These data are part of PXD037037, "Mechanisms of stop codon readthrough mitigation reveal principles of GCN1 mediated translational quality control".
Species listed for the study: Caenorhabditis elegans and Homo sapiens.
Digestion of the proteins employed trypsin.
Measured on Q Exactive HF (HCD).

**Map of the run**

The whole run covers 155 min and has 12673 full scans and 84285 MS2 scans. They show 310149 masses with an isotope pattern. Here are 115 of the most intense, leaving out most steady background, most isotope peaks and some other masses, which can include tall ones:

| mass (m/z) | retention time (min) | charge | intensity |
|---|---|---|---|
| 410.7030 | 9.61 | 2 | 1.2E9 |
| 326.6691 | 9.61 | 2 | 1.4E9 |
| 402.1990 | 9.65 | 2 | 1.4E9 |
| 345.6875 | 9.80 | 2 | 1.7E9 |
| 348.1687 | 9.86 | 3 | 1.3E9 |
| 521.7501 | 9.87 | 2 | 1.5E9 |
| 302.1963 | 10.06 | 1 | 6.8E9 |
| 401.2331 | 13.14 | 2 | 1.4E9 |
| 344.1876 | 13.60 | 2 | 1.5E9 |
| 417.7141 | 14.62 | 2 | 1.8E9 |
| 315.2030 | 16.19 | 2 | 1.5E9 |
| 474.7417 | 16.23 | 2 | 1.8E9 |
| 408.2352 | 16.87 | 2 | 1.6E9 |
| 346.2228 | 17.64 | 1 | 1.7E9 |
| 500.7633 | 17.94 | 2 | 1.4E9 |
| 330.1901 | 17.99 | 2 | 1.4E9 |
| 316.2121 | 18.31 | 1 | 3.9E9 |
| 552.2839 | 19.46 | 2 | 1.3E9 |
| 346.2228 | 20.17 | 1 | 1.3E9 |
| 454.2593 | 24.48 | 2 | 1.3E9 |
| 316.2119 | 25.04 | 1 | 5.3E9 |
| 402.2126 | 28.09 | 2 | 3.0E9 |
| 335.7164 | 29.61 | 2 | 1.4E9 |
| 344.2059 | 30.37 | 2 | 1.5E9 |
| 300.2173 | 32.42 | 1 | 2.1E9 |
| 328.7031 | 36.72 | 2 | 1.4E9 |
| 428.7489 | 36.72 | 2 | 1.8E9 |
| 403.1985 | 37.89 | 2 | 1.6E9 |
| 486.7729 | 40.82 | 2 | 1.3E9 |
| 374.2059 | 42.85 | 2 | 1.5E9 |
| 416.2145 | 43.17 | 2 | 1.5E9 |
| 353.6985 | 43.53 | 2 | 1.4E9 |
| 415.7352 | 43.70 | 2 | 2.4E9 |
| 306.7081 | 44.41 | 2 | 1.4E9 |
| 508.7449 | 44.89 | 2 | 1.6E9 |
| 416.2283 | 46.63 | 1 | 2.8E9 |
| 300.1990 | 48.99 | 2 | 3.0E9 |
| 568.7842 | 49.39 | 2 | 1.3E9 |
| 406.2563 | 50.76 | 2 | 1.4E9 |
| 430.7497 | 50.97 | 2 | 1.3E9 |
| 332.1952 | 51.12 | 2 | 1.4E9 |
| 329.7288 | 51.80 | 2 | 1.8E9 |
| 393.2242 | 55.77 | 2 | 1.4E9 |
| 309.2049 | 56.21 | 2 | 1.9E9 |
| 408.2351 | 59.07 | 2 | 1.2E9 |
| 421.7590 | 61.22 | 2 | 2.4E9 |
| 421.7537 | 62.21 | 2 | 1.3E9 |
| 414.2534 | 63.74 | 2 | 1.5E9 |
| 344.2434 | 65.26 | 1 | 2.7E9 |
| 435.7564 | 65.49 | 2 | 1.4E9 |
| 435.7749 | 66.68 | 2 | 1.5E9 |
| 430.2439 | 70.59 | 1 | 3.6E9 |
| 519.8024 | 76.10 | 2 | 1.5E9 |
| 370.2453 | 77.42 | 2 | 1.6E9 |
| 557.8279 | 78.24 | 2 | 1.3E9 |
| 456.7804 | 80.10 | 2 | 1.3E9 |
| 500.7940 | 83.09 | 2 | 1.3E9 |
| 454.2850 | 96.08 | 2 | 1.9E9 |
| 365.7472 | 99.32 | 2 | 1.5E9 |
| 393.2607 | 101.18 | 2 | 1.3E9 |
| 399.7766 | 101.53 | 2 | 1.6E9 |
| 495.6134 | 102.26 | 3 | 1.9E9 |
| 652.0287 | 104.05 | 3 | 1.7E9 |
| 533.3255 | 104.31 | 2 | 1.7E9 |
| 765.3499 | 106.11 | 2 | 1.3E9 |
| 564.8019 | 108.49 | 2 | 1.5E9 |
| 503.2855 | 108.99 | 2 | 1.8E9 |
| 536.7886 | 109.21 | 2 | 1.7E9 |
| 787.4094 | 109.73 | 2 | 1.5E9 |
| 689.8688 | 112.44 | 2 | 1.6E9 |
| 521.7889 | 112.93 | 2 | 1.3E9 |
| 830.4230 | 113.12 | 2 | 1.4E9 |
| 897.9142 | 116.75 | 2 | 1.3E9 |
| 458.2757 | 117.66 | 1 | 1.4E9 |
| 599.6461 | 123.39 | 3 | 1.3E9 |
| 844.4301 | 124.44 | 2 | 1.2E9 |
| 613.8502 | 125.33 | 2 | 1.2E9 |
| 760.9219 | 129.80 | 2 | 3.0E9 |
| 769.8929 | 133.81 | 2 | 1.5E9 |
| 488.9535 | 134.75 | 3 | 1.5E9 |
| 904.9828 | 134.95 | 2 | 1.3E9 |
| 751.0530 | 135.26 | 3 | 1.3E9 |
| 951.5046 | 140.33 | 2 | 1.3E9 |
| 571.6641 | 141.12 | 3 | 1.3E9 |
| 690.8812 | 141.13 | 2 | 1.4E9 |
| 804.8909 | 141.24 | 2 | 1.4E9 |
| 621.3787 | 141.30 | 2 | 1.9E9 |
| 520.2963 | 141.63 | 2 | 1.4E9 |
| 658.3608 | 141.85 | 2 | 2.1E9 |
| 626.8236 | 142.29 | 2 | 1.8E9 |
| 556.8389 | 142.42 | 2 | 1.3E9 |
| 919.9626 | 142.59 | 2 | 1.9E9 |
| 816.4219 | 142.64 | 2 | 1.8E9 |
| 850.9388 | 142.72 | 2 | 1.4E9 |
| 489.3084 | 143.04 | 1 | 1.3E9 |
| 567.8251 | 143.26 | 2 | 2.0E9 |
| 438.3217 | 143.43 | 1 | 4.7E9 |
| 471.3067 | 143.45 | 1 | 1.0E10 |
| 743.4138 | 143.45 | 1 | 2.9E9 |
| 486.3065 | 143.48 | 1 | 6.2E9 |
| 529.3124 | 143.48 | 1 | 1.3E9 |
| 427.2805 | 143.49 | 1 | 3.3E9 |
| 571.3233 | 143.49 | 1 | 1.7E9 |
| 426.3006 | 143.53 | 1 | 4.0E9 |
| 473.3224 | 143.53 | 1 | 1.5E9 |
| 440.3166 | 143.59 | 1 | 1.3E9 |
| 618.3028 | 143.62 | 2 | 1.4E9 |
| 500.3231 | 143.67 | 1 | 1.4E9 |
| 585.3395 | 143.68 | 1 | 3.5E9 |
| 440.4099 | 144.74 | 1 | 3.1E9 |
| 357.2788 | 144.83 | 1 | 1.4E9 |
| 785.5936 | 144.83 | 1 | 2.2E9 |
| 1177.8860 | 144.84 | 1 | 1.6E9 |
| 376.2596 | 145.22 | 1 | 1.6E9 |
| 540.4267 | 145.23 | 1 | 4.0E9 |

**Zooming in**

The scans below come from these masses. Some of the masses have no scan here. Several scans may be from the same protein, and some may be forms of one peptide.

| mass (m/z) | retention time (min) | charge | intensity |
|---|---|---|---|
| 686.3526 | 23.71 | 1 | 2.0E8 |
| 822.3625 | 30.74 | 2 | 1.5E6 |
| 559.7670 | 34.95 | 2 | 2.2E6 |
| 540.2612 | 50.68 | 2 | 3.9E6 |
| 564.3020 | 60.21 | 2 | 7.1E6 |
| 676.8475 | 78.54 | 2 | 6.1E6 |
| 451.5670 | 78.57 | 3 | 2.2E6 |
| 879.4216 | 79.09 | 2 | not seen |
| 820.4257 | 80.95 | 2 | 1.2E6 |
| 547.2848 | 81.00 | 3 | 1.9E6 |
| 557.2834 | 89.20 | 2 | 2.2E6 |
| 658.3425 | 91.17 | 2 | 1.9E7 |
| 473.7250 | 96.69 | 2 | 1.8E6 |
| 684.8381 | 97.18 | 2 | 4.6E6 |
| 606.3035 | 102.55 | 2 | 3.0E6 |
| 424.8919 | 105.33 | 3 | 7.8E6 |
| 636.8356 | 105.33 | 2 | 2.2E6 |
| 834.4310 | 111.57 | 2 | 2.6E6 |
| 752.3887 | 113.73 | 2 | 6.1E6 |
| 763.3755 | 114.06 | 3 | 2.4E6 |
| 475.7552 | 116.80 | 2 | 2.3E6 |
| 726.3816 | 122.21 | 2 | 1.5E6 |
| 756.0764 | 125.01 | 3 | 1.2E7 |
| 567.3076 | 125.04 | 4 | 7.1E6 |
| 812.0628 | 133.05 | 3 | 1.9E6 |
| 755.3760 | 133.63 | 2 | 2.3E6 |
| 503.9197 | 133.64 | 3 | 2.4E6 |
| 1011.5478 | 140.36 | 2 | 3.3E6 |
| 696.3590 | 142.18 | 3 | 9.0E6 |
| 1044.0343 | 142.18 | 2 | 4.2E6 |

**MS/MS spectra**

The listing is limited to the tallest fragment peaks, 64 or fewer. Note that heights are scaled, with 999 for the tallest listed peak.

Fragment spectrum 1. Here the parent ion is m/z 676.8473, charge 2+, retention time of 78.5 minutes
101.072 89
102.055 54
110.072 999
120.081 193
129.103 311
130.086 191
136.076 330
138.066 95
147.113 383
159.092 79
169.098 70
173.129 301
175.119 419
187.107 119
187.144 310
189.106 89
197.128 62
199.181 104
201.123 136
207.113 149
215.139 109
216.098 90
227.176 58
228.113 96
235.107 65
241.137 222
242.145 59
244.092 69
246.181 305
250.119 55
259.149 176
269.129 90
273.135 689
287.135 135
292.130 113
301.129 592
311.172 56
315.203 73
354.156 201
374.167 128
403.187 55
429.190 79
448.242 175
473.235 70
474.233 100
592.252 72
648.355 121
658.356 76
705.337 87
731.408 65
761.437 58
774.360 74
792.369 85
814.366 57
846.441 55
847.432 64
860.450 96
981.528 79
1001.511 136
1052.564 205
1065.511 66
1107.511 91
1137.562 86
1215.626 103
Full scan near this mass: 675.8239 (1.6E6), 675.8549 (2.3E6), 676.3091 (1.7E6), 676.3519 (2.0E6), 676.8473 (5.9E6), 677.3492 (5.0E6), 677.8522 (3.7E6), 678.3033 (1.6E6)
Ion assignments:
y1	147.113
y2	246.181
y4	448.242
y6	648.355
y7	761.437
y9	981.528
y10	1052.564
y11	1215.626
b2	301.129
b4	429.190
b5	592.252
b6	705.337
b7	792.369
b10	1107.511
y1-H2O	129.103
y1-NH3	130.086
b3-H2O	354.156
b7-H2O	774.360
a2	273.135
int LS-CO	173.129
int LS	201.123
int YA-CO	207.113
int YA	235.107
int YAG	292.130
imm(H)	110.072
imm(Y)	136.076
Potential peptides:
  HYAGYLSISDVK, probability 0.99

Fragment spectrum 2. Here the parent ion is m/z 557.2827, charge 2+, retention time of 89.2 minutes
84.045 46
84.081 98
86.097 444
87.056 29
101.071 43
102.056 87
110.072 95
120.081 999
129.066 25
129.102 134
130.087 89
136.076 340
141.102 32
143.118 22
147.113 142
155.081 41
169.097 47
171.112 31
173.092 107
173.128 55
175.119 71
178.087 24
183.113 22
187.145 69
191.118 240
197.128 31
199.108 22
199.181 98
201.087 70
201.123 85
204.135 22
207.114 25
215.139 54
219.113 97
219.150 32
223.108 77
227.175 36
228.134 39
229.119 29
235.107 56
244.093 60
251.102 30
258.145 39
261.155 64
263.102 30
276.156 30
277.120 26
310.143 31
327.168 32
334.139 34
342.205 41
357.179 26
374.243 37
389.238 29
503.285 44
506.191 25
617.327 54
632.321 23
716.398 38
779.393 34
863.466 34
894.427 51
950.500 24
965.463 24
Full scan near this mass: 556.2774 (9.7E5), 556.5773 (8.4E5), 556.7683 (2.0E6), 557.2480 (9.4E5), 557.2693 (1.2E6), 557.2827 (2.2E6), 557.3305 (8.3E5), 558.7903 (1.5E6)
Ion assignments:
y1	147.113
y2	204.135
y3	261.155
y4	374.243
y5	503.285
y6	617.327
y7	716.398
y8	863.466
y9	950.500
b2	251.102
y1-H2O	129.102
y1-NH3	130.087
a2	223.108
int LG-CO	143.118
int LG	171.112
int SF-CO	207.114
int LGG	228.134
int SF	235.107
int NE	244.093
int NEL	357.179
imm(E-H2O)	84.045
imm(K-NH3)	84.081
imm(L/I)	86.097
imm(N)	87.056
imm(E)	102.056
imm(F)	120.081
imm(Y)	136.076
Potential peptides:
  YSFVNELGGK, probability 0.99

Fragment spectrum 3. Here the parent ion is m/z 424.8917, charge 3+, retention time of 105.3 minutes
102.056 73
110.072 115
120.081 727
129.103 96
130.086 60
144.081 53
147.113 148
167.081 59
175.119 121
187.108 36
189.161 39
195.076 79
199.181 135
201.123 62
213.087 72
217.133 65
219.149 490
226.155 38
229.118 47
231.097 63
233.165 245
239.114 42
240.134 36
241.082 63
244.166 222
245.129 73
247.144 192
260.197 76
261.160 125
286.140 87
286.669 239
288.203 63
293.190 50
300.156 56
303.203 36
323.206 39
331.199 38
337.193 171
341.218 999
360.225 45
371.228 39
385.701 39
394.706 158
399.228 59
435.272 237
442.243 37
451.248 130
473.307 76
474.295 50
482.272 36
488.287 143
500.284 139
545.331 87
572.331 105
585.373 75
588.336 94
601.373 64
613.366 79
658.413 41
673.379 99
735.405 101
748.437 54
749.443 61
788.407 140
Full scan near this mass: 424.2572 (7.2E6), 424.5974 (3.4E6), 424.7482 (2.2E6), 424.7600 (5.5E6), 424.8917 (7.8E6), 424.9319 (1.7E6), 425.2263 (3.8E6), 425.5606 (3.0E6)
Ion assignments:
y1	175.119
y2	288.203
y3	435.272
y4	572.331
y4++	286.669
y5	673.379
y5++	337.193
y6	788.407
y6++	394.706
y7++	451.248
y6-H2O++	385.701
y7-H2O++	442.243
b2-H2O	241.082
a1	102.056
a2	231.097
imm(H)	110.072
imm(F)	120.081
Potential peptides:
  EELLDTHFLR, probability 0.99

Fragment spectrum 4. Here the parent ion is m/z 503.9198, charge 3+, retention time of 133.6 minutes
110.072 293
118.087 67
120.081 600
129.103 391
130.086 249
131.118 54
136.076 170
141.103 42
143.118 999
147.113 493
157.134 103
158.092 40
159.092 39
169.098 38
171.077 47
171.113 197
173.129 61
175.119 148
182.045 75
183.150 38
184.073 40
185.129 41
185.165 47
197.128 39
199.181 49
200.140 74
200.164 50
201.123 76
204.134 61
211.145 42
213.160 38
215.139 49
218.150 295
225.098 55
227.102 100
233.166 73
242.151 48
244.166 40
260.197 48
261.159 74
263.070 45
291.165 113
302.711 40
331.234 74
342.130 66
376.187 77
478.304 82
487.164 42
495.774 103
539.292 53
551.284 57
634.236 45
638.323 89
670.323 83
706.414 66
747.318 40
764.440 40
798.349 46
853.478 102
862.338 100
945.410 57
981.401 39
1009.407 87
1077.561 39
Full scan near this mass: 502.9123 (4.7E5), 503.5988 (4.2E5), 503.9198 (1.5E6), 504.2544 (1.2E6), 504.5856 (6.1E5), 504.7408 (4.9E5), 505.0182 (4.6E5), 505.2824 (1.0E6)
Ion assignments:
y1	147.113
y2	218.150
y3	331.234
y4	478.304
y6	706.414
y7	853.478
y8++	495.774
y9++	539.292
y11++	670.323
b2	171.113
y1-H2O	129.103
y1-NH3	130.086
y2-H2O	200.140
y2-NH3	201.123
y11-CH4SO++	638.323
a2	143.118
int LA-CO	157.134
int LA	185.129
int SH	225.098
int FL-CO	233.166
int FL	261.159
int DM(ox)	263.070
int FLD	376.187
int DM(ox)SH	487.164
imm(H)	110.072
imm(F)	120.081
Potential peptides:
  AVDM(ox)SHFLDFLAK, probability 0.99

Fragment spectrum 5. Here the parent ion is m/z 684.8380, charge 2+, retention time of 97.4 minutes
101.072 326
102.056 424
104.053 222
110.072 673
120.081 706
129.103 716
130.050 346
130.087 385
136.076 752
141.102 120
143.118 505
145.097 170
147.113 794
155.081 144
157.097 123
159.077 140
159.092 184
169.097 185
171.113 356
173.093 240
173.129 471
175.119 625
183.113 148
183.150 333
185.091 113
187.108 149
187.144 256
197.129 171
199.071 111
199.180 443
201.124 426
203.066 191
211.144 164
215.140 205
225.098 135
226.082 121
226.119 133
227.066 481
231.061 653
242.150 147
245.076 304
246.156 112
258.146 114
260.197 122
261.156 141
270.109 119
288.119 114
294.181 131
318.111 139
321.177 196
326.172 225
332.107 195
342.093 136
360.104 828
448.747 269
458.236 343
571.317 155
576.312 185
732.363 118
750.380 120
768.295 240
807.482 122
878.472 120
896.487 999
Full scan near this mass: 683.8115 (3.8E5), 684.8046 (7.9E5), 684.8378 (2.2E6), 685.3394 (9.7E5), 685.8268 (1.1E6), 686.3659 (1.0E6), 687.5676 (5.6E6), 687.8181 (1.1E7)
Ion assignments:
y1	147.113
y3	321.177
y4	458.236
y5	571.317
y8	896.487
y8++	448.747
b1	130.050
b2	245.076
b3	360.104
y1-H2O	129.103
y1-NH3	130.087
y8-H2O	878.472
b2-H2O	227.066
b3-H2O	342.093
a1	102.056
a3	332.107
int DLP	326.172
int PIDIH	576.312
imm(H)	110.072
Potential peptides:
  (ac)-SDDLPIDIHSSK, probability 0.99

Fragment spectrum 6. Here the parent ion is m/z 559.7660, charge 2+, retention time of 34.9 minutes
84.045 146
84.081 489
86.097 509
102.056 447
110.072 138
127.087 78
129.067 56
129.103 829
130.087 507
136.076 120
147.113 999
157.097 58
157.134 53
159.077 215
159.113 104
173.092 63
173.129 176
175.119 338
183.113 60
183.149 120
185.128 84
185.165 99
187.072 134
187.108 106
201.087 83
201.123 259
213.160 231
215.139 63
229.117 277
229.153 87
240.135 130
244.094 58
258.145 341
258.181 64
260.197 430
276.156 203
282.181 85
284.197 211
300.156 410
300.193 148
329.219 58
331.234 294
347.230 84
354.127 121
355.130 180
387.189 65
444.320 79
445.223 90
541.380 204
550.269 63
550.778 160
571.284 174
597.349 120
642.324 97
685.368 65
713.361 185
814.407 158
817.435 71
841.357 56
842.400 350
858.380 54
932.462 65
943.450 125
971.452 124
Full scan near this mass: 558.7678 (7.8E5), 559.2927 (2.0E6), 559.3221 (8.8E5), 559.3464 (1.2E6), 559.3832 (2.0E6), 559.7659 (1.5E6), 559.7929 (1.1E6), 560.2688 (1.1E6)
Ion assignments:
y1	175.119
y5	597.349
y7	817.435
y8	932.462
b2	187.072
a2	159.077
imm(L/I)	86.097
imm(H)	110.072
imm(Y)	136.076
Potential peptides:
  DADGYTALHR, probability 0.90

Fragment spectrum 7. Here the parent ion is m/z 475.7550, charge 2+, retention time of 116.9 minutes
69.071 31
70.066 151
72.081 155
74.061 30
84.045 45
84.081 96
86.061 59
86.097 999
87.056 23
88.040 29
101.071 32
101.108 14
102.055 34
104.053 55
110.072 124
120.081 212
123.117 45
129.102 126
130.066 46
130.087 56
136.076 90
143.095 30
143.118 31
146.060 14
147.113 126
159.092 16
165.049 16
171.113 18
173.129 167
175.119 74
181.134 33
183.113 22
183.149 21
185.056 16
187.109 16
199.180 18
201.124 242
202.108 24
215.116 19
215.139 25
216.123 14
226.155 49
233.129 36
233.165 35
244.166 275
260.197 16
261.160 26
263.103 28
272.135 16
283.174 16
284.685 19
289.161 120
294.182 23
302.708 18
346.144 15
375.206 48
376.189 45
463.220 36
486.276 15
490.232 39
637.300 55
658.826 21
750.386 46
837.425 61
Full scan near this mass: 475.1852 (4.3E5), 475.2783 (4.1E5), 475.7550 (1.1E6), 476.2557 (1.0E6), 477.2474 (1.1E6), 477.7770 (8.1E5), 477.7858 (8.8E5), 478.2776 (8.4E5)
Ion assignments:
y1	147.113
y2	244.166
y3	375.206
y4	490.232
y5	637.300
y6	750.386
y7	837.425
b2	201.124
y1-H2O	129.102
y1-NH3	130.087
y2-H2O	226.155
b2-H2O	183.113
a2	173.129
int IF-CO	233.165
int IF	261.160
int FD	263.103
int IFD	376.189
int SIFD	463.220
imm(P)	70.066
imm(K-NH3)	84.081
imm(L/I)	86.097
imm(D)	88.040
imm(K)	101.108
imm(M)	104.053
imm(F)	120.081
Potential peptides:
  ISIFDMPK, probability 0.99

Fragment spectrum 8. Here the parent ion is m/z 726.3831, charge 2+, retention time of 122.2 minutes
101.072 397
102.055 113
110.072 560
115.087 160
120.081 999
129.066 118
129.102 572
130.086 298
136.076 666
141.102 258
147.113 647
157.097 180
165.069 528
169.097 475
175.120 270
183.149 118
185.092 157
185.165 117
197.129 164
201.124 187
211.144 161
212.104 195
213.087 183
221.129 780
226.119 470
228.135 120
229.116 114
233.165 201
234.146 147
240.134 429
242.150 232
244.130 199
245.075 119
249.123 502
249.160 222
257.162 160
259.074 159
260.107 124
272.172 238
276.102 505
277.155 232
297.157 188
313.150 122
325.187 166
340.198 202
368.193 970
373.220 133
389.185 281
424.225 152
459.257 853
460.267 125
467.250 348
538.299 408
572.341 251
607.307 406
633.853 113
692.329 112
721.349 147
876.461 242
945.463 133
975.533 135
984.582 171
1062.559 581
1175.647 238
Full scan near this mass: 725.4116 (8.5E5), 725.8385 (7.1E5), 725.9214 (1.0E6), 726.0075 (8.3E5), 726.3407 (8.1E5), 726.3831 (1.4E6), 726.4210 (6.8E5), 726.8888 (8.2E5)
Ion assignments:
y1	147.113
y5	607.307
y6	721.349
b2	249.123
y1-H2O	129.102
y1-NH3	130.086
y8-NH3	945.463
a2	221.129
int LNP	325.187
imm(Q)	101.072
imm(E)	102.055
imm(F)	120.081
Potential peptides:
  TFLQQLNPSFEK, probability 0.90

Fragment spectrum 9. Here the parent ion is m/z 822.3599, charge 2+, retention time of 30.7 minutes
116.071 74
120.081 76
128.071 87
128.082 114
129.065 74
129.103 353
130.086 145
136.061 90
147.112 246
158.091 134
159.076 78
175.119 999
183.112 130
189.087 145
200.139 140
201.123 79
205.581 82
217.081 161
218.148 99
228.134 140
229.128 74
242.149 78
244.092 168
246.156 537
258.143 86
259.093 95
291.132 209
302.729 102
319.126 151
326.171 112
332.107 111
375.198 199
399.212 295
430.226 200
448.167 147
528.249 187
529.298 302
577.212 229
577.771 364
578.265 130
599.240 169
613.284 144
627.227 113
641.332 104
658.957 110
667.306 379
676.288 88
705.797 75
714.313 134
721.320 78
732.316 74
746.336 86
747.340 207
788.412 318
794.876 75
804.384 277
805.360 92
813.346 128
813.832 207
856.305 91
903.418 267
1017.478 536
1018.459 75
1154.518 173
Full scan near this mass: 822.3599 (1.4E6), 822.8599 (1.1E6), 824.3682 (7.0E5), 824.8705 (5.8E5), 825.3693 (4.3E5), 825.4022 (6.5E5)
Ion assignments:
y1	175.119
y3	399.212
y4	528.249
y5	641.332
y6	788.412
y7	903.418
y8	1017.478
y9	1154.518
y9++	577.771
y10++	613.284
y12++	714.313
b2	217.081
b3	332.107
b6	627.227
b8	856.305
y1-NH3	158.091
y12-NH3++	705.797
a2	189.087
a6	599.240
parent-H2O++	813.346
parent-NH3++	813.832
int SA	159.076
imm(F)	120.081
Potential peptides:
  SEDSAHNDFIESHR, probability 0.99

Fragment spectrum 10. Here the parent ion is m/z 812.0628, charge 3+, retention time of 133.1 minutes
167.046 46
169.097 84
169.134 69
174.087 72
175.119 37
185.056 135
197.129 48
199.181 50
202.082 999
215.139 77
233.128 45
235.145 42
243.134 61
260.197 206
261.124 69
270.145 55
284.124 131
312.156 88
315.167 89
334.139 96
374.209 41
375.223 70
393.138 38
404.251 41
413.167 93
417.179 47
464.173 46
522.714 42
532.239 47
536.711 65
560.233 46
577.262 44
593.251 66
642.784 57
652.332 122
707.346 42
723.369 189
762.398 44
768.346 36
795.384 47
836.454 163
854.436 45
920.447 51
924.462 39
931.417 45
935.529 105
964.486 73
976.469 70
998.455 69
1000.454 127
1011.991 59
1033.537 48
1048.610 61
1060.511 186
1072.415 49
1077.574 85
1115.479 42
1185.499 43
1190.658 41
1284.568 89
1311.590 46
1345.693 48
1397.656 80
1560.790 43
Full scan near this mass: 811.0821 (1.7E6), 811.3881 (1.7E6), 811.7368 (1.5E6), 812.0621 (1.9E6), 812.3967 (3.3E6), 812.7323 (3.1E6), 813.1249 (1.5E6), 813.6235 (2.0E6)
Ion assignments:
y2	260.197
y3	375.223
y6	652.332
y7	723.369
y8	836.454
y9	935.529
y10	1048.610
y12	1345.693
y14	1560.790
y15++	854.436
y17++	976.469
y18++	1011.991
y19++	1060.511
y19+++	707.346
b2	202.082
b3	315.167
b17++	920.447
b2-NH3	185.056
a2	174.087
int PA	169.097
int PAD	284.124
int GGYD	393.138
int PADE	413.167
int PADEF	560.233
Potential peptides:
  SNLPADEFSQC(cam)HLVIAGGYDLK, probability 0.99

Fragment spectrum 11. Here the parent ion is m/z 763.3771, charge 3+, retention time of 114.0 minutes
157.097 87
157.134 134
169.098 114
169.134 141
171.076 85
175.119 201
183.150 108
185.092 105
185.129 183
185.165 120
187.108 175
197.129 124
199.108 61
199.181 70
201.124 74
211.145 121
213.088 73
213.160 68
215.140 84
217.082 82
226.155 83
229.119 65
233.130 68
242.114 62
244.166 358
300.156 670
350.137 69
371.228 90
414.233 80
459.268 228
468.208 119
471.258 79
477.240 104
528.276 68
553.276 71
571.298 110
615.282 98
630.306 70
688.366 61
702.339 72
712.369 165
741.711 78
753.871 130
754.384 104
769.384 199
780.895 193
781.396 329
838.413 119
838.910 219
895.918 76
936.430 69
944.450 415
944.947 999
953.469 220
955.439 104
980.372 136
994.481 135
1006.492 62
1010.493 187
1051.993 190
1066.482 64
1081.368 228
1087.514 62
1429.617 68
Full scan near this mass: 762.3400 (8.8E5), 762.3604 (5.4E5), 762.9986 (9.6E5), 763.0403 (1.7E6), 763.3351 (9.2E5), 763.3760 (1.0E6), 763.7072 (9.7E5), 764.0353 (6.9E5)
Ion assignments:
y1	175.119
y4	459.268
y14++	780.895
y15++	838.413
y16++	895.918
y17++	944.450
b2	185.129
b3	300.156
y9-NH3	953.469
y9-NH3++	477.240
a2	157.134
y14++ isotope	781.396
y15++ isotope	838.910
y17++ isotope	944.947
Potential peptides:
  LADVPDDGETFREGPLDINGR picked at isotope +2, probability 0.90

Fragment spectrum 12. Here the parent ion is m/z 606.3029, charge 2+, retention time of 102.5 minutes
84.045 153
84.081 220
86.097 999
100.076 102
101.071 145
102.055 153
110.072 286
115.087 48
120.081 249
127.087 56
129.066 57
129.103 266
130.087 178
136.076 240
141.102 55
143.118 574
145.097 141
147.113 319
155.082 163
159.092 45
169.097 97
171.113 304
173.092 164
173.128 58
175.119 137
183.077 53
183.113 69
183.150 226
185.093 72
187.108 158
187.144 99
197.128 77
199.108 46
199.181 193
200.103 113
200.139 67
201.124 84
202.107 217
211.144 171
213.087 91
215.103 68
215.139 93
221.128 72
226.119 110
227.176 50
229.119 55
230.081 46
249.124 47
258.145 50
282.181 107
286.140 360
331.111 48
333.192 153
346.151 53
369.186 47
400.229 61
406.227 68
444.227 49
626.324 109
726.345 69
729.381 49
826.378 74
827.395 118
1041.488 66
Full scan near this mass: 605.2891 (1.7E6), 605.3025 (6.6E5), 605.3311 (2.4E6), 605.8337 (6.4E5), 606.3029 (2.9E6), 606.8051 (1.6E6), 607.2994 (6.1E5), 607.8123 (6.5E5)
Ion assignments:
y1	147.113
y2	333.192
y5	726.345
y6	827.395
y8	1041.488
b2	171.113
b3	286.140
y1-H2O	129.103
y1-NH3	130.087
y3-H2O	444.227
a2	143.118
a3	258.145
imm(E-H2O)	84.045
imm(K-NH3)	84.081
imm(L/I)	86.097
imm(E)	102.055
imm(Y)	136.076
imm(W)	159.092
Potential peptides:
  GLDVTTYEWK, probability 0.99

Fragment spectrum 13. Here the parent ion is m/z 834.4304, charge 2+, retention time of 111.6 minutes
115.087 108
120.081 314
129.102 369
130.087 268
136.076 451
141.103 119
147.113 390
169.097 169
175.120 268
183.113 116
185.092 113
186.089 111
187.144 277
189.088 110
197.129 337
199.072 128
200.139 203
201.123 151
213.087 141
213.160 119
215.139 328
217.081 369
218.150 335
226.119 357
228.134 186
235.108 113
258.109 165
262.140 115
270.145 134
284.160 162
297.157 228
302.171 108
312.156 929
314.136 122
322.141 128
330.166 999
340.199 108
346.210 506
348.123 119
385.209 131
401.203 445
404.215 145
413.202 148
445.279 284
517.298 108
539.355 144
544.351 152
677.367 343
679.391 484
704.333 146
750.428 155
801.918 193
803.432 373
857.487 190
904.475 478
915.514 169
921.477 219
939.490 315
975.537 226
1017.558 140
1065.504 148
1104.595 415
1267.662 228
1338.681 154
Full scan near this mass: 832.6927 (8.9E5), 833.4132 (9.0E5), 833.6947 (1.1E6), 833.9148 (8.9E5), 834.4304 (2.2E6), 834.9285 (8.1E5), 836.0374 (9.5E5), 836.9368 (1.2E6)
Ion assignments:
y1	147.113
y2	218.150
y4	346.210
y5	445.279
y6	544.351
y9	803.432
y10	904.475
y11	1017.558
y12	1104.595
y13	1267.662
y14	1338.681
b2	217.081
b3	330.166
b4	401.203
y1-H2O	129.102
y1-NH3	130.087
y2-H2O	200.139
y2-NH3	201.123
b2-H2O	199.072
b3-H2O	312.156
a2	189.088
a3	302.171
int TI-CO	187.144
int TI-H2O	197.129
int TI	215.139
int VGA	228.134
int AY	235.108
int AYS	322.141
imm(Y)	136.076
Potential peptides:
  DTIAYSLTGSDVVGAAK, probability 0.99

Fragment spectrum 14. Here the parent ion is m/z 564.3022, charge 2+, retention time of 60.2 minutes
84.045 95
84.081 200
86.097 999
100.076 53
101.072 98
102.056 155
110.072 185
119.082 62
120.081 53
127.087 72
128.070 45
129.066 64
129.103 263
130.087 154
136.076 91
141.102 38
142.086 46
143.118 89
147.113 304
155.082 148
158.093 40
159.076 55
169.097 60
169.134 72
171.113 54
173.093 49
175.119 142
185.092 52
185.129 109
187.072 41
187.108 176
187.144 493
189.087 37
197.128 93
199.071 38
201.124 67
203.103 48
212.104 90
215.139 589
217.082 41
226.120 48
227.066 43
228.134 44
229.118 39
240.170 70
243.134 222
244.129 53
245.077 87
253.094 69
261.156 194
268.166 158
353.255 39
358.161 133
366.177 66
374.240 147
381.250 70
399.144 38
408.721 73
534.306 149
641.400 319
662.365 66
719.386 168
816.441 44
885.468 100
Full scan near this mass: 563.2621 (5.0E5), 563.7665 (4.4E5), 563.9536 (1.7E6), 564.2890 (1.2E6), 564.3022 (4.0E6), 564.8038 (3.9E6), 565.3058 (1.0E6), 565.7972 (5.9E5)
Ion assignments:
y1	147.113
y2	261.156
y3	374.240
y6	641.400
y8	885.468
b2	243.134
b3	358.161
y1-H2O	129.103
y1-NH3	130.087
y2-NH3	244.129
a2	215.139
int PG-CO	127.087
int GI-CO	143.118
int PG	155.082
int GI	171.113
int ED-CO	217.082
int ED-H2O	227.066
int IN	228.134
int ED	245.077
int PGI	268.166
int PGII	381.250
imm(E-H2O)	84.045
imm(K-NH3)	84.081
imm(L/I)	86.097
imm(E)	102.056
Potential peptides:
  LEDEPGIINK, probability 0.99

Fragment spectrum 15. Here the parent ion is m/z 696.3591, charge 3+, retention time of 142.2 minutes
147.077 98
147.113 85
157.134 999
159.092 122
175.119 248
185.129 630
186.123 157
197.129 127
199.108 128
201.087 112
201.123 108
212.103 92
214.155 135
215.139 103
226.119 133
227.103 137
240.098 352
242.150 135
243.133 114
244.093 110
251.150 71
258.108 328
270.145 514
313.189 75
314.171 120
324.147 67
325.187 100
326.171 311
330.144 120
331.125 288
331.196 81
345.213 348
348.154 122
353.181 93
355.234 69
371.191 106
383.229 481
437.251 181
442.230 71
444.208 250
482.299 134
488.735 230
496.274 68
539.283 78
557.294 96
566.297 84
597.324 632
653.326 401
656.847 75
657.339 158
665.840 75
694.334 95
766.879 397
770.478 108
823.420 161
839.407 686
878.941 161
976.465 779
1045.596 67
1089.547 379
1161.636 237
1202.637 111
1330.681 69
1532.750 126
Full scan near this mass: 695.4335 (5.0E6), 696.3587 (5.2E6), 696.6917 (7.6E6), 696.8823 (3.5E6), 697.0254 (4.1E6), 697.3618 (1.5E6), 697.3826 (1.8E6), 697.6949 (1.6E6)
Ion assignments:
y1	175.119
y3	437.251
y4	566.297
y5	653.326
y6	839.407
y7	976.465
y7++	488.735
y8	1089.547
y9	1202.637
y10	1330.681
y12	1532.750
y12++	766.879
y13++	823.420
b2	185.129
b3	314.171
b4	442.230
y10-H2O++	656.847
y10-NH3++	657.339
y14-NH3++	878.941
a2	157.134
int IS	201.123
int QI-CO	214.155
int LE-CO	215.139
int EQ-H2O	240.098
int QI	242.150
int LE	243.133
int DQ	244.093
int LH	251.150
int EQ	258.108
int HW	324.147
int SDQ	331.125
int LEQ-H2O	353.181
int QLL	355.234
int LEQ	371.191
int QISD	444.208
imm(W)	159.092
Potential peptides:
  ALEQISDQLLHWSEYVR, probability 0.99

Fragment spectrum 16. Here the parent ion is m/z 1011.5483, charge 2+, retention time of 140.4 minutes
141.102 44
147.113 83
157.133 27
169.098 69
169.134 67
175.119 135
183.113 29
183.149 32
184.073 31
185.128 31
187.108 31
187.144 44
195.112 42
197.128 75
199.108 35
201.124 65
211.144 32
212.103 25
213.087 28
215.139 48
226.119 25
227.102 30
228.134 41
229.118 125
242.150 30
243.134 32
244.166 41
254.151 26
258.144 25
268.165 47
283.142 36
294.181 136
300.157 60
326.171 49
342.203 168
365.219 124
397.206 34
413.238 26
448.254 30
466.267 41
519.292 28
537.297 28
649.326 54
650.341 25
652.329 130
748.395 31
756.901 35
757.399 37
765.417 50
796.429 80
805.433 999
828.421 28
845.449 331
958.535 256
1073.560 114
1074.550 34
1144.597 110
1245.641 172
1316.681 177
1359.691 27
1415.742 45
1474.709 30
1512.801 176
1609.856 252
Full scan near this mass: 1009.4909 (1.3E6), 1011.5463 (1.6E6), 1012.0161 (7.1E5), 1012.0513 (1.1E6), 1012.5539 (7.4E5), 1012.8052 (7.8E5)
Ion assignments:
y1	175.119
y7	649.326
y8	748.395
y9	845.449
y10	958.535
y11	1073.560
y12	1144.597
y13	1245.641
y14	1316.681
y15	1415.742
y16	1512.801
y16++	756.901
y17	1609.856
y17++	805.433
b2	229.118
b3	342.203
b4	413.238
y9-NH3	828.421
y17-H2O++	796.429
a2	201.124
int AP-CO	141.102
int LA-CO	157.133
int AP	169.098
int PV-CO	169.134
int LP-CO	183.149
int LA	185.128
int SV	187.108
int PP	195.112
int PV	197.128
int LP	211.144
int PVG	254.151
int PVA	268.165
int PPV	294.181
int DLA	300.157
int DLP	326.171
int APPV	365.219
int DLAP	397.206
int PPVAT	466.267
y16++ isotope	757.399
Potential peptides:
  LDLAPPVATADLPVGSSGSVR, probability 0.99

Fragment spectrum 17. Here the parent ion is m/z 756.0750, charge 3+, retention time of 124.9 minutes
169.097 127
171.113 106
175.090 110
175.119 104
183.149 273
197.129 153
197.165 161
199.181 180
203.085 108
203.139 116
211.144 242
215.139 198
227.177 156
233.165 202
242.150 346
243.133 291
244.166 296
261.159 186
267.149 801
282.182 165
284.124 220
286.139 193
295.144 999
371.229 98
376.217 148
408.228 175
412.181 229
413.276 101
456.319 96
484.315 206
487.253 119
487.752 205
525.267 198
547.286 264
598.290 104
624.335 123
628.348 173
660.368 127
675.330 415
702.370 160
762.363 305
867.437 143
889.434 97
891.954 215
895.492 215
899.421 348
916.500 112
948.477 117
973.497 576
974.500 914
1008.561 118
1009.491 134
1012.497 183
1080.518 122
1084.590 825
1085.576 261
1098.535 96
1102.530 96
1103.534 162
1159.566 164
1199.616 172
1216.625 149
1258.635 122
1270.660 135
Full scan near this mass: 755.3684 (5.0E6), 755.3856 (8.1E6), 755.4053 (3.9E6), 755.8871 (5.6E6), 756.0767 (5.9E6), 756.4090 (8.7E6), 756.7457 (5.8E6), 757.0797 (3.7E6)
Ion assignments:
y3	376.217
y6	675.330
y7	762.363
y8	899.421
y9	1012.497
y10	1159.566
y11	1258.635
y16++	891.954
b3	371.229
b4	484.315
b8	895.492
b9	1008.561
b5-H2O++	282.182
a4	456.319
Potential peptides:
  KLELPADQIVFLHSPSDTQK, probability 0.99
Probably mixed in: AAVADPATLAAWAQR, 2+, precursor 756.40. Ions: y1 175.119, b3 242.150, b6 525.267, y6 702.370, y8 916.500, y10 1084.590, y11 1199.616, y12 1270.660

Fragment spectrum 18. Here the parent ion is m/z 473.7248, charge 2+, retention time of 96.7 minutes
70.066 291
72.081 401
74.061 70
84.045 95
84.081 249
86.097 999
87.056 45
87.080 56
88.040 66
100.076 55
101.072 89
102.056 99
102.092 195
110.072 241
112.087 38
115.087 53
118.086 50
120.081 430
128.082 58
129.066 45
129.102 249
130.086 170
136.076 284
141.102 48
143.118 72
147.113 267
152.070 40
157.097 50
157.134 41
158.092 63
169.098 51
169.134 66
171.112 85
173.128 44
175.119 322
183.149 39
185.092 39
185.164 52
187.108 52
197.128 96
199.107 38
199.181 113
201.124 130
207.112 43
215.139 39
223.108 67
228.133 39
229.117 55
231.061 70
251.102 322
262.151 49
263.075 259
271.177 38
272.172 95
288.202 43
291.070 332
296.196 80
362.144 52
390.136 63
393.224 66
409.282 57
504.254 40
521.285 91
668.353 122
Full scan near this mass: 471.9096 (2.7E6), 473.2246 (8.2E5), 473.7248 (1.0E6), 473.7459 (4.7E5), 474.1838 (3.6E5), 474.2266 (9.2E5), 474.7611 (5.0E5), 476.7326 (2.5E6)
Ion assignments:
y1	175.119
y3	393.224
y4	521.285
y5	668.353
y1-NH3	158.092
y4-NH3	504.254
a1	88.040
a2	251.102
imm(Q-NH3)	84.045
imm(Q)	101.072
imm(R-NH3)	112.087
imm(F)	120.081
imm(Y)	136.076
Potential peptides:
  DYFQAFR, probability 0.95

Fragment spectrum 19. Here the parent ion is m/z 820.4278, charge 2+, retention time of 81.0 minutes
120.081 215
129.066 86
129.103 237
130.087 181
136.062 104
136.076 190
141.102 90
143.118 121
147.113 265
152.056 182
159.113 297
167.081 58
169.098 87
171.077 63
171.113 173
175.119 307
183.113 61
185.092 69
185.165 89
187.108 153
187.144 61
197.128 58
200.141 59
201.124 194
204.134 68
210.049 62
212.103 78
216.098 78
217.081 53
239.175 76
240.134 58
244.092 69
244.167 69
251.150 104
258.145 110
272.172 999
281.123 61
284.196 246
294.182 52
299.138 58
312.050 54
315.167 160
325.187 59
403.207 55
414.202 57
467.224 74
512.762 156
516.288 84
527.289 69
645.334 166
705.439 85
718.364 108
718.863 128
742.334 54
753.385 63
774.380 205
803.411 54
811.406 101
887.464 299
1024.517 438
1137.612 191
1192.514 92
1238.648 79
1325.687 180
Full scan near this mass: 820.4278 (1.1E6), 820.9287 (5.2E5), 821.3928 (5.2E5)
Ion assignments:
y1	175.119
y3	403.207
y4	516.288
y5	645.334
y6	774.380
y7	887.464
y8	1024.517
y8++	512.762
y9	1137.612
y10	1238.648
y11	1325.687
b2	187.108
b3	315.167
b7	753.385
y12-H2O++	718.364
y12-NH3++	718.863
b2-H2O	169.098
a2	159.113
parent-H2O++	811.406
Potential peptides:
  SVQSTLHLEELNNR, probability 0.99

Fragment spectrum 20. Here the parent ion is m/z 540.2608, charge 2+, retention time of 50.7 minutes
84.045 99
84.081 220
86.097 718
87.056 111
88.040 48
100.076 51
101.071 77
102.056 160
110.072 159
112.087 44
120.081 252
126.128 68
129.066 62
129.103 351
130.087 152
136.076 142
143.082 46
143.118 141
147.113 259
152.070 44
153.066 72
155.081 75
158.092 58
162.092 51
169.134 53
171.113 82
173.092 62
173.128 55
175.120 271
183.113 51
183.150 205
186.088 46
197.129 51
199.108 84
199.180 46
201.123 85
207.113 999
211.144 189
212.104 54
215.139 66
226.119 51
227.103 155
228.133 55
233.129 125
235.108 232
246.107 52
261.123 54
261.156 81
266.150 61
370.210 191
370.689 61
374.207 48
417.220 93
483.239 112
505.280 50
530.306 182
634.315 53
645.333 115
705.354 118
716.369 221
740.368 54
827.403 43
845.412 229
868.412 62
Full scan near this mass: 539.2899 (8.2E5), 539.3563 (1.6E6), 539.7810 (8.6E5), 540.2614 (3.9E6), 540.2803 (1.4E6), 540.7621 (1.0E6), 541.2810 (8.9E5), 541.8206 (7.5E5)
Ion assignments:
y1	175.120
y3	417.220
y4	530.306
y5	645.333
y6	716.369
y7	845.412
b2	235.108
y1-NH3	158.092
y7-H2O	827.403
a2	207.113
int IN	228.133
imm(E-H2O)	84.045
imm(L/I)	86.097
imm(N)	87.056
imm(D)	88.040
imm(Q)	101.071
imm(E)	102.056
imm(R-NH3)	112.087
imm(F)	120.081
Potential peptides:
  SFEADINQR, probability 0.99

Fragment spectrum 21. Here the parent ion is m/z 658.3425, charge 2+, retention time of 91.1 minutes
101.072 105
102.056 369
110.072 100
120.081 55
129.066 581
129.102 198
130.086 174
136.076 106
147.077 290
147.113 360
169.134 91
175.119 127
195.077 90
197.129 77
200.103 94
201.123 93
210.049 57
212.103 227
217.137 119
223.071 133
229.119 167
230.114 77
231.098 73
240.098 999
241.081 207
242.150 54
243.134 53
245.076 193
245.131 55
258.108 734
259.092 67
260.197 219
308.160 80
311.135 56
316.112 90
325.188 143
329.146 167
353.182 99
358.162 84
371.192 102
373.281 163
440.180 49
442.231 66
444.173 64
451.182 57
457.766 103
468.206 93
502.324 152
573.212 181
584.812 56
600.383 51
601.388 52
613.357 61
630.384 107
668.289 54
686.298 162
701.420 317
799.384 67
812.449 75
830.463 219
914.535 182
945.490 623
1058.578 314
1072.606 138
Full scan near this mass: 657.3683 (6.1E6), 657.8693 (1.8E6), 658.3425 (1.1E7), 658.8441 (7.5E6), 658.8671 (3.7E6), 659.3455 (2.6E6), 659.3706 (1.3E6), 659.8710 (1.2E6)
Ion assignments:
y1	147.113
y2	260.197
y3	373.281
y4	502.324
y5	630.384
y6	701.420
y7	830.463
y8	945.490
y9	1058.578
b2	258.108
b3	371.192
b6	686.298
y1-H2O	129.102
y1-NH3	130.086
y5-NH3	613.357
y7-H2O	812.449
y10-H2O++	584.812
b2-H2O	240.098
b2-NH3	241.081
b3-H2O	353.182
b4-H2O	468.206
b6-H2O	668.289
a1	102.056
a2	230.114
int AQ	200.103
int ID-CO	201.123
int ID	229.119
int QI	242.150
int EL	243.134
int DE	245.076
int EAQ-H2O	311.135
int DEA	316.112
int EAQ	329.146
int IDE	358.162
int AQEL	442.231
int DEAQ	444.173
imm(Q)	101.072
Potential peptides:
  EQIDEAQELLK, probability 0.99

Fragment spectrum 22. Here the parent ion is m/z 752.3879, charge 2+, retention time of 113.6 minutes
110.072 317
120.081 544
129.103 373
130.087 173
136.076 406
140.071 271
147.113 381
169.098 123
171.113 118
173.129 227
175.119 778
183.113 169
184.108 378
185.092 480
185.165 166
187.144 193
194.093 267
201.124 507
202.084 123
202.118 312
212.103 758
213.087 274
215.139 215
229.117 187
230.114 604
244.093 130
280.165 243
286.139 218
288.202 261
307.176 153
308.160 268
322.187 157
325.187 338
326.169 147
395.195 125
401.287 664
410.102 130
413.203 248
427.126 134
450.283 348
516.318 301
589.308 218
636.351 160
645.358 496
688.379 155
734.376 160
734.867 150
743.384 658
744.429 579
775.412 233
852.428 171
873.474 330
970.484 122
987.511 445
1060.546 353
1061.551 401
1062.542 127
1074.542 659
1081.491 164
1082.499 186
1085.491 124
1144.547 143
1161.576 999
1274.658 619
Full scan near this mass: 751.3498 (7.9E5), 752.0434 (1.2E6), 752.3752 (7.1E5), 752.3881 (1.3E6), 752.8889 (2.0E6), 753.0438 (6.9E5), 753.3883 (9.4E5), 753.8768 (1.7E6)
Ion assignments:
y1	175.119
y2	288.202
y3	401.287
y4	516.318
y5	645.358
y6	744.429
y7	873.474
y8	987.511
y9	1074.542
y10	1161.576
y11	1274.658
b2	230.114
y8-NH3	970.484
y10-NH3	1144.547
b2-H2O	212.103
b2-NH3	213.087
b3-H2O	325.187
b3-NH3	326.169
b4-NH3	413.203
a2	202.118
parent-H2O++	743.384
int LS-CO	173.129
int LS-H2O	183.113
int TL-CO	187.144
int LS	201.124
int SN	202.084
int TL	215.139
int EV	229.117
int NE	244.093
Potential peptides:
  QTLSSNEVEDILR, probability 0.99

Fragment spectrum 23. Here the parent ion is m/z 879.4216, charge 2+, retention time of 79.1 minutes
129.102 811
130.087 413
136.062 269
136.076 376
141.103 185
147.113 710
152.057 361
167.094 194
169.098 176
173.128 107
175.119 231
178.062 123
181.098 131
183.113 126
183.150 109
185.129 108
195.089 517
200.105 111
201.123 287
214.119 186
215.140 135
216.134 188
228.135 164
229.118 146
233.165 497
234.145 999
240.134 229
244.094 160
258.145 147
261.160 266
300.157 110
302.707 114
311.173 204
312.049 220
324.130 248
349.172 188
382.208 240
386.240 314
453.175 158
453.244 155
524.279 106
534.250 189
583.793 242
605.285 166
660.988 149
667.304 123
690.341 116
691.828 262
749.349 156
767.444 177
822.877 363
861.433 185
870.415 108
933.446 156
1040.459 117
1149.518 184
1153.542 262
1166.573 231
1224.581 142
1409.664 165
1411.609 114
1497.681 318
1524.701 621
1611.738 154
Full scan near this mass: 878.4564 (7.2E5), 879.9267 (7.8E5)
Ion assignments:
y1	147.113
y2	234.145
y3	349.172
y5	534.250
y6	605.285
y10	1166.573
y10++	583.793
y12++	691.828
y13	1497.681
y13++	749.349
y14++	822.877
b2	261.160
b7	861.433
b9	1153.542
b10	1224.581
b12	1409.664
b13	1524.701
b14	1611.738
y1-H2O	129.102
y1-NH3	130.087
y2-H2O	216.134
a2	233.165
parent-H2O++	870.415
int DI-CO	201.123
int DI	229.118
int QD	244.094
imm(Y)	136.076
Potential peptides:
  IFDTDIRYEAGQDSK, probability 0.99

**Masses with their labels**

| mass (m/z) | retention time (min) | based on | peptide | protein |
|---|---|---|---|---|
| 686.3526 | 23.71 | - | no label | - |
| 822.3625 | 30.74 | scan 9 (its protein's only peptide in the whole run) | SEDSAHNDFIESHR | frm-4 (rests on one peptide) |
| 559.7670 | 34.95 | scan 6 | DADGYTALHR | ANK_REP_REGION domain-containing protein (Q95QI6) |
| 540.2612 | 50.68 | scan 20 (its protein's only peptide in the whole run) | SFEADINQR | C39B5.5 (rests on one peptide) |
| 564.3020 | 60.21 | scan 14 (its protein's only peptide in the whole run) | LEDEPGIINK | gcsh-1 (rests on one peptide) |
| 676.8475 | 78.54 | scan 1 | HYAGYLSISDVK | ctsa-4.2 |
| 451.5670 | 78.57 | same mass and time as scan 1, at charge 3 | HYAGYLSISDVK | ctsa-4.2 |
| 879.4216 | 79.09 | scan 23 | IFDTDIRYEAGQDSK | WD_REPEATS_REGION domain-containing protein (G5EFD7) |
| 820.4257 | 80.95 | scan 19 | SVQSTLHLEELNNR | mtr-4 |
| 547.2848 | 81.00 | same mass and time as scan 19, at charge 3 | SVQSTLHLEELNNR | mtr-4 |
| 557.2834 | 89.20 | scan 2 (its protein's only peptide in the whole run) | YSFVNELGGK | pld-1 (rests on one peptide) |
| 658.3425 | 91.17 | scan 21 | EQIDEAQELLK | WD_REPEATS_REGION domain-containing protein (G5EFD7) |
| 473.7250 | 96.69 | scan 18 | DYFQAFR | cdkr-3 |
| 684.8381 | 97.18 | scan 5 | (ac)-SDDLPIDIHSSK | cdkr-3 |
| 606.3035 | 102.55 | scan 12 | GLDVTTYEWK | cdkr-3 |
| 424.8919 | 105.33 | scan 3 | EELLDTHFLR | glrx-3 |
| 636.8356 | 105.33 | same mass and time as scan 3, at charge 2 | EELLDTHFLR | glrx-3 |
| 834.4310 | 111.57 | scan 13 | DTIAYSLTGSDVVGAAK | ddx-10 |
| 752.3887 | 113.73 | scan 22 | QTLSSNEVEDILR | dyci-1 |
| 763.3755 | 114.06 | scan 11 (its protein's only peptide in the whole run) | LADVPDDGETFREGPLDINGR picked at isotope +2 | C39B5.5 (rests on one peptide) |
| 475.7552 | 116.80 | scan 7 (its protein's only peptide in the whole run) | ISIFDMPK | dxbp-1 (rests on one peptide) |
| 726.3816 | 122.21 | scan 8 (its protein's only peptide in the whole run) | TFLQQLNPSFEK | ckc-1 (rests on one peptide) |
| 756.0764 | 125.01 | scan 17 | KLELPADQIVFLHSPSDTQK | algn-2 |
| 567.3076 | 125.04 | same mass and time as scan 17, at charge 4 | KLELPADQIVFLHSPSDTQK | algn-2 |
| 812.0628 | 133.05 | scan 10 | SNLPADEFSQC(cam)HLVIAGGYDLK | algn-2 |
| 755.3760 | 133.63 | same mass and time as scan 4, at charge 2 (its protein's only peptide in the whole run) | AVDM(ox)SHFLDFLAK | SPK domain-containing protein (Q9TYP8) (rests on one peptide) |
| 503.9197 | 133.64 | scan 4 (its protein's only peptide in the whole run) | AVDM(ox)SHFLDFLAK | SPK domain-containing protein (Q9TYP8) (rests on one peptide) |
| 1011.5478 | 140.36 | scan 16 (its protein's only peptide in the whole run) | LDLAPPVATADLPVGSSGSVR | ptpn-22 (rests on one peptide) |
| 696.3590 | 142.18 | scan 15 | ALEQISDQLLHWSEYVR | C16A3.6 |
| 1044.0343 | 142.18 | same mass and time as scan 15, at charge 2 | ALEQISDQLLHWSEYVR | C16A3.6 |

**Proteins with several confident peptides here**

- Scans 5, 12 and 18: 3 peptides of CDK5RAP3 protein homolog (cdkr-3, Q9U2Y2). These scans cover residues 2-13, 203-209 and 235-244 of its 489 residues.
- Scans 10 and 17: 2 peptides of Alpha-1,3/1,6-mannosyltransferase ALG2 (algn-2, Q19265). These scans cover residues 236-257 and 274-293 of its 400 residues.
- Scans 11 and 20: 2 peptides of Cystatin domain-containing protein (C39B5.5, C2BR91). These scans cover residues 65-85 and 94-102 of its 200 residues.
- Scans 21 and 23: 2 peptides of WD_REPEATS_REGION domain-containing protein (CELE_F46C5.9, G5EFD7). These scans cover residues 309-323 and 437-447 of its 451 residues.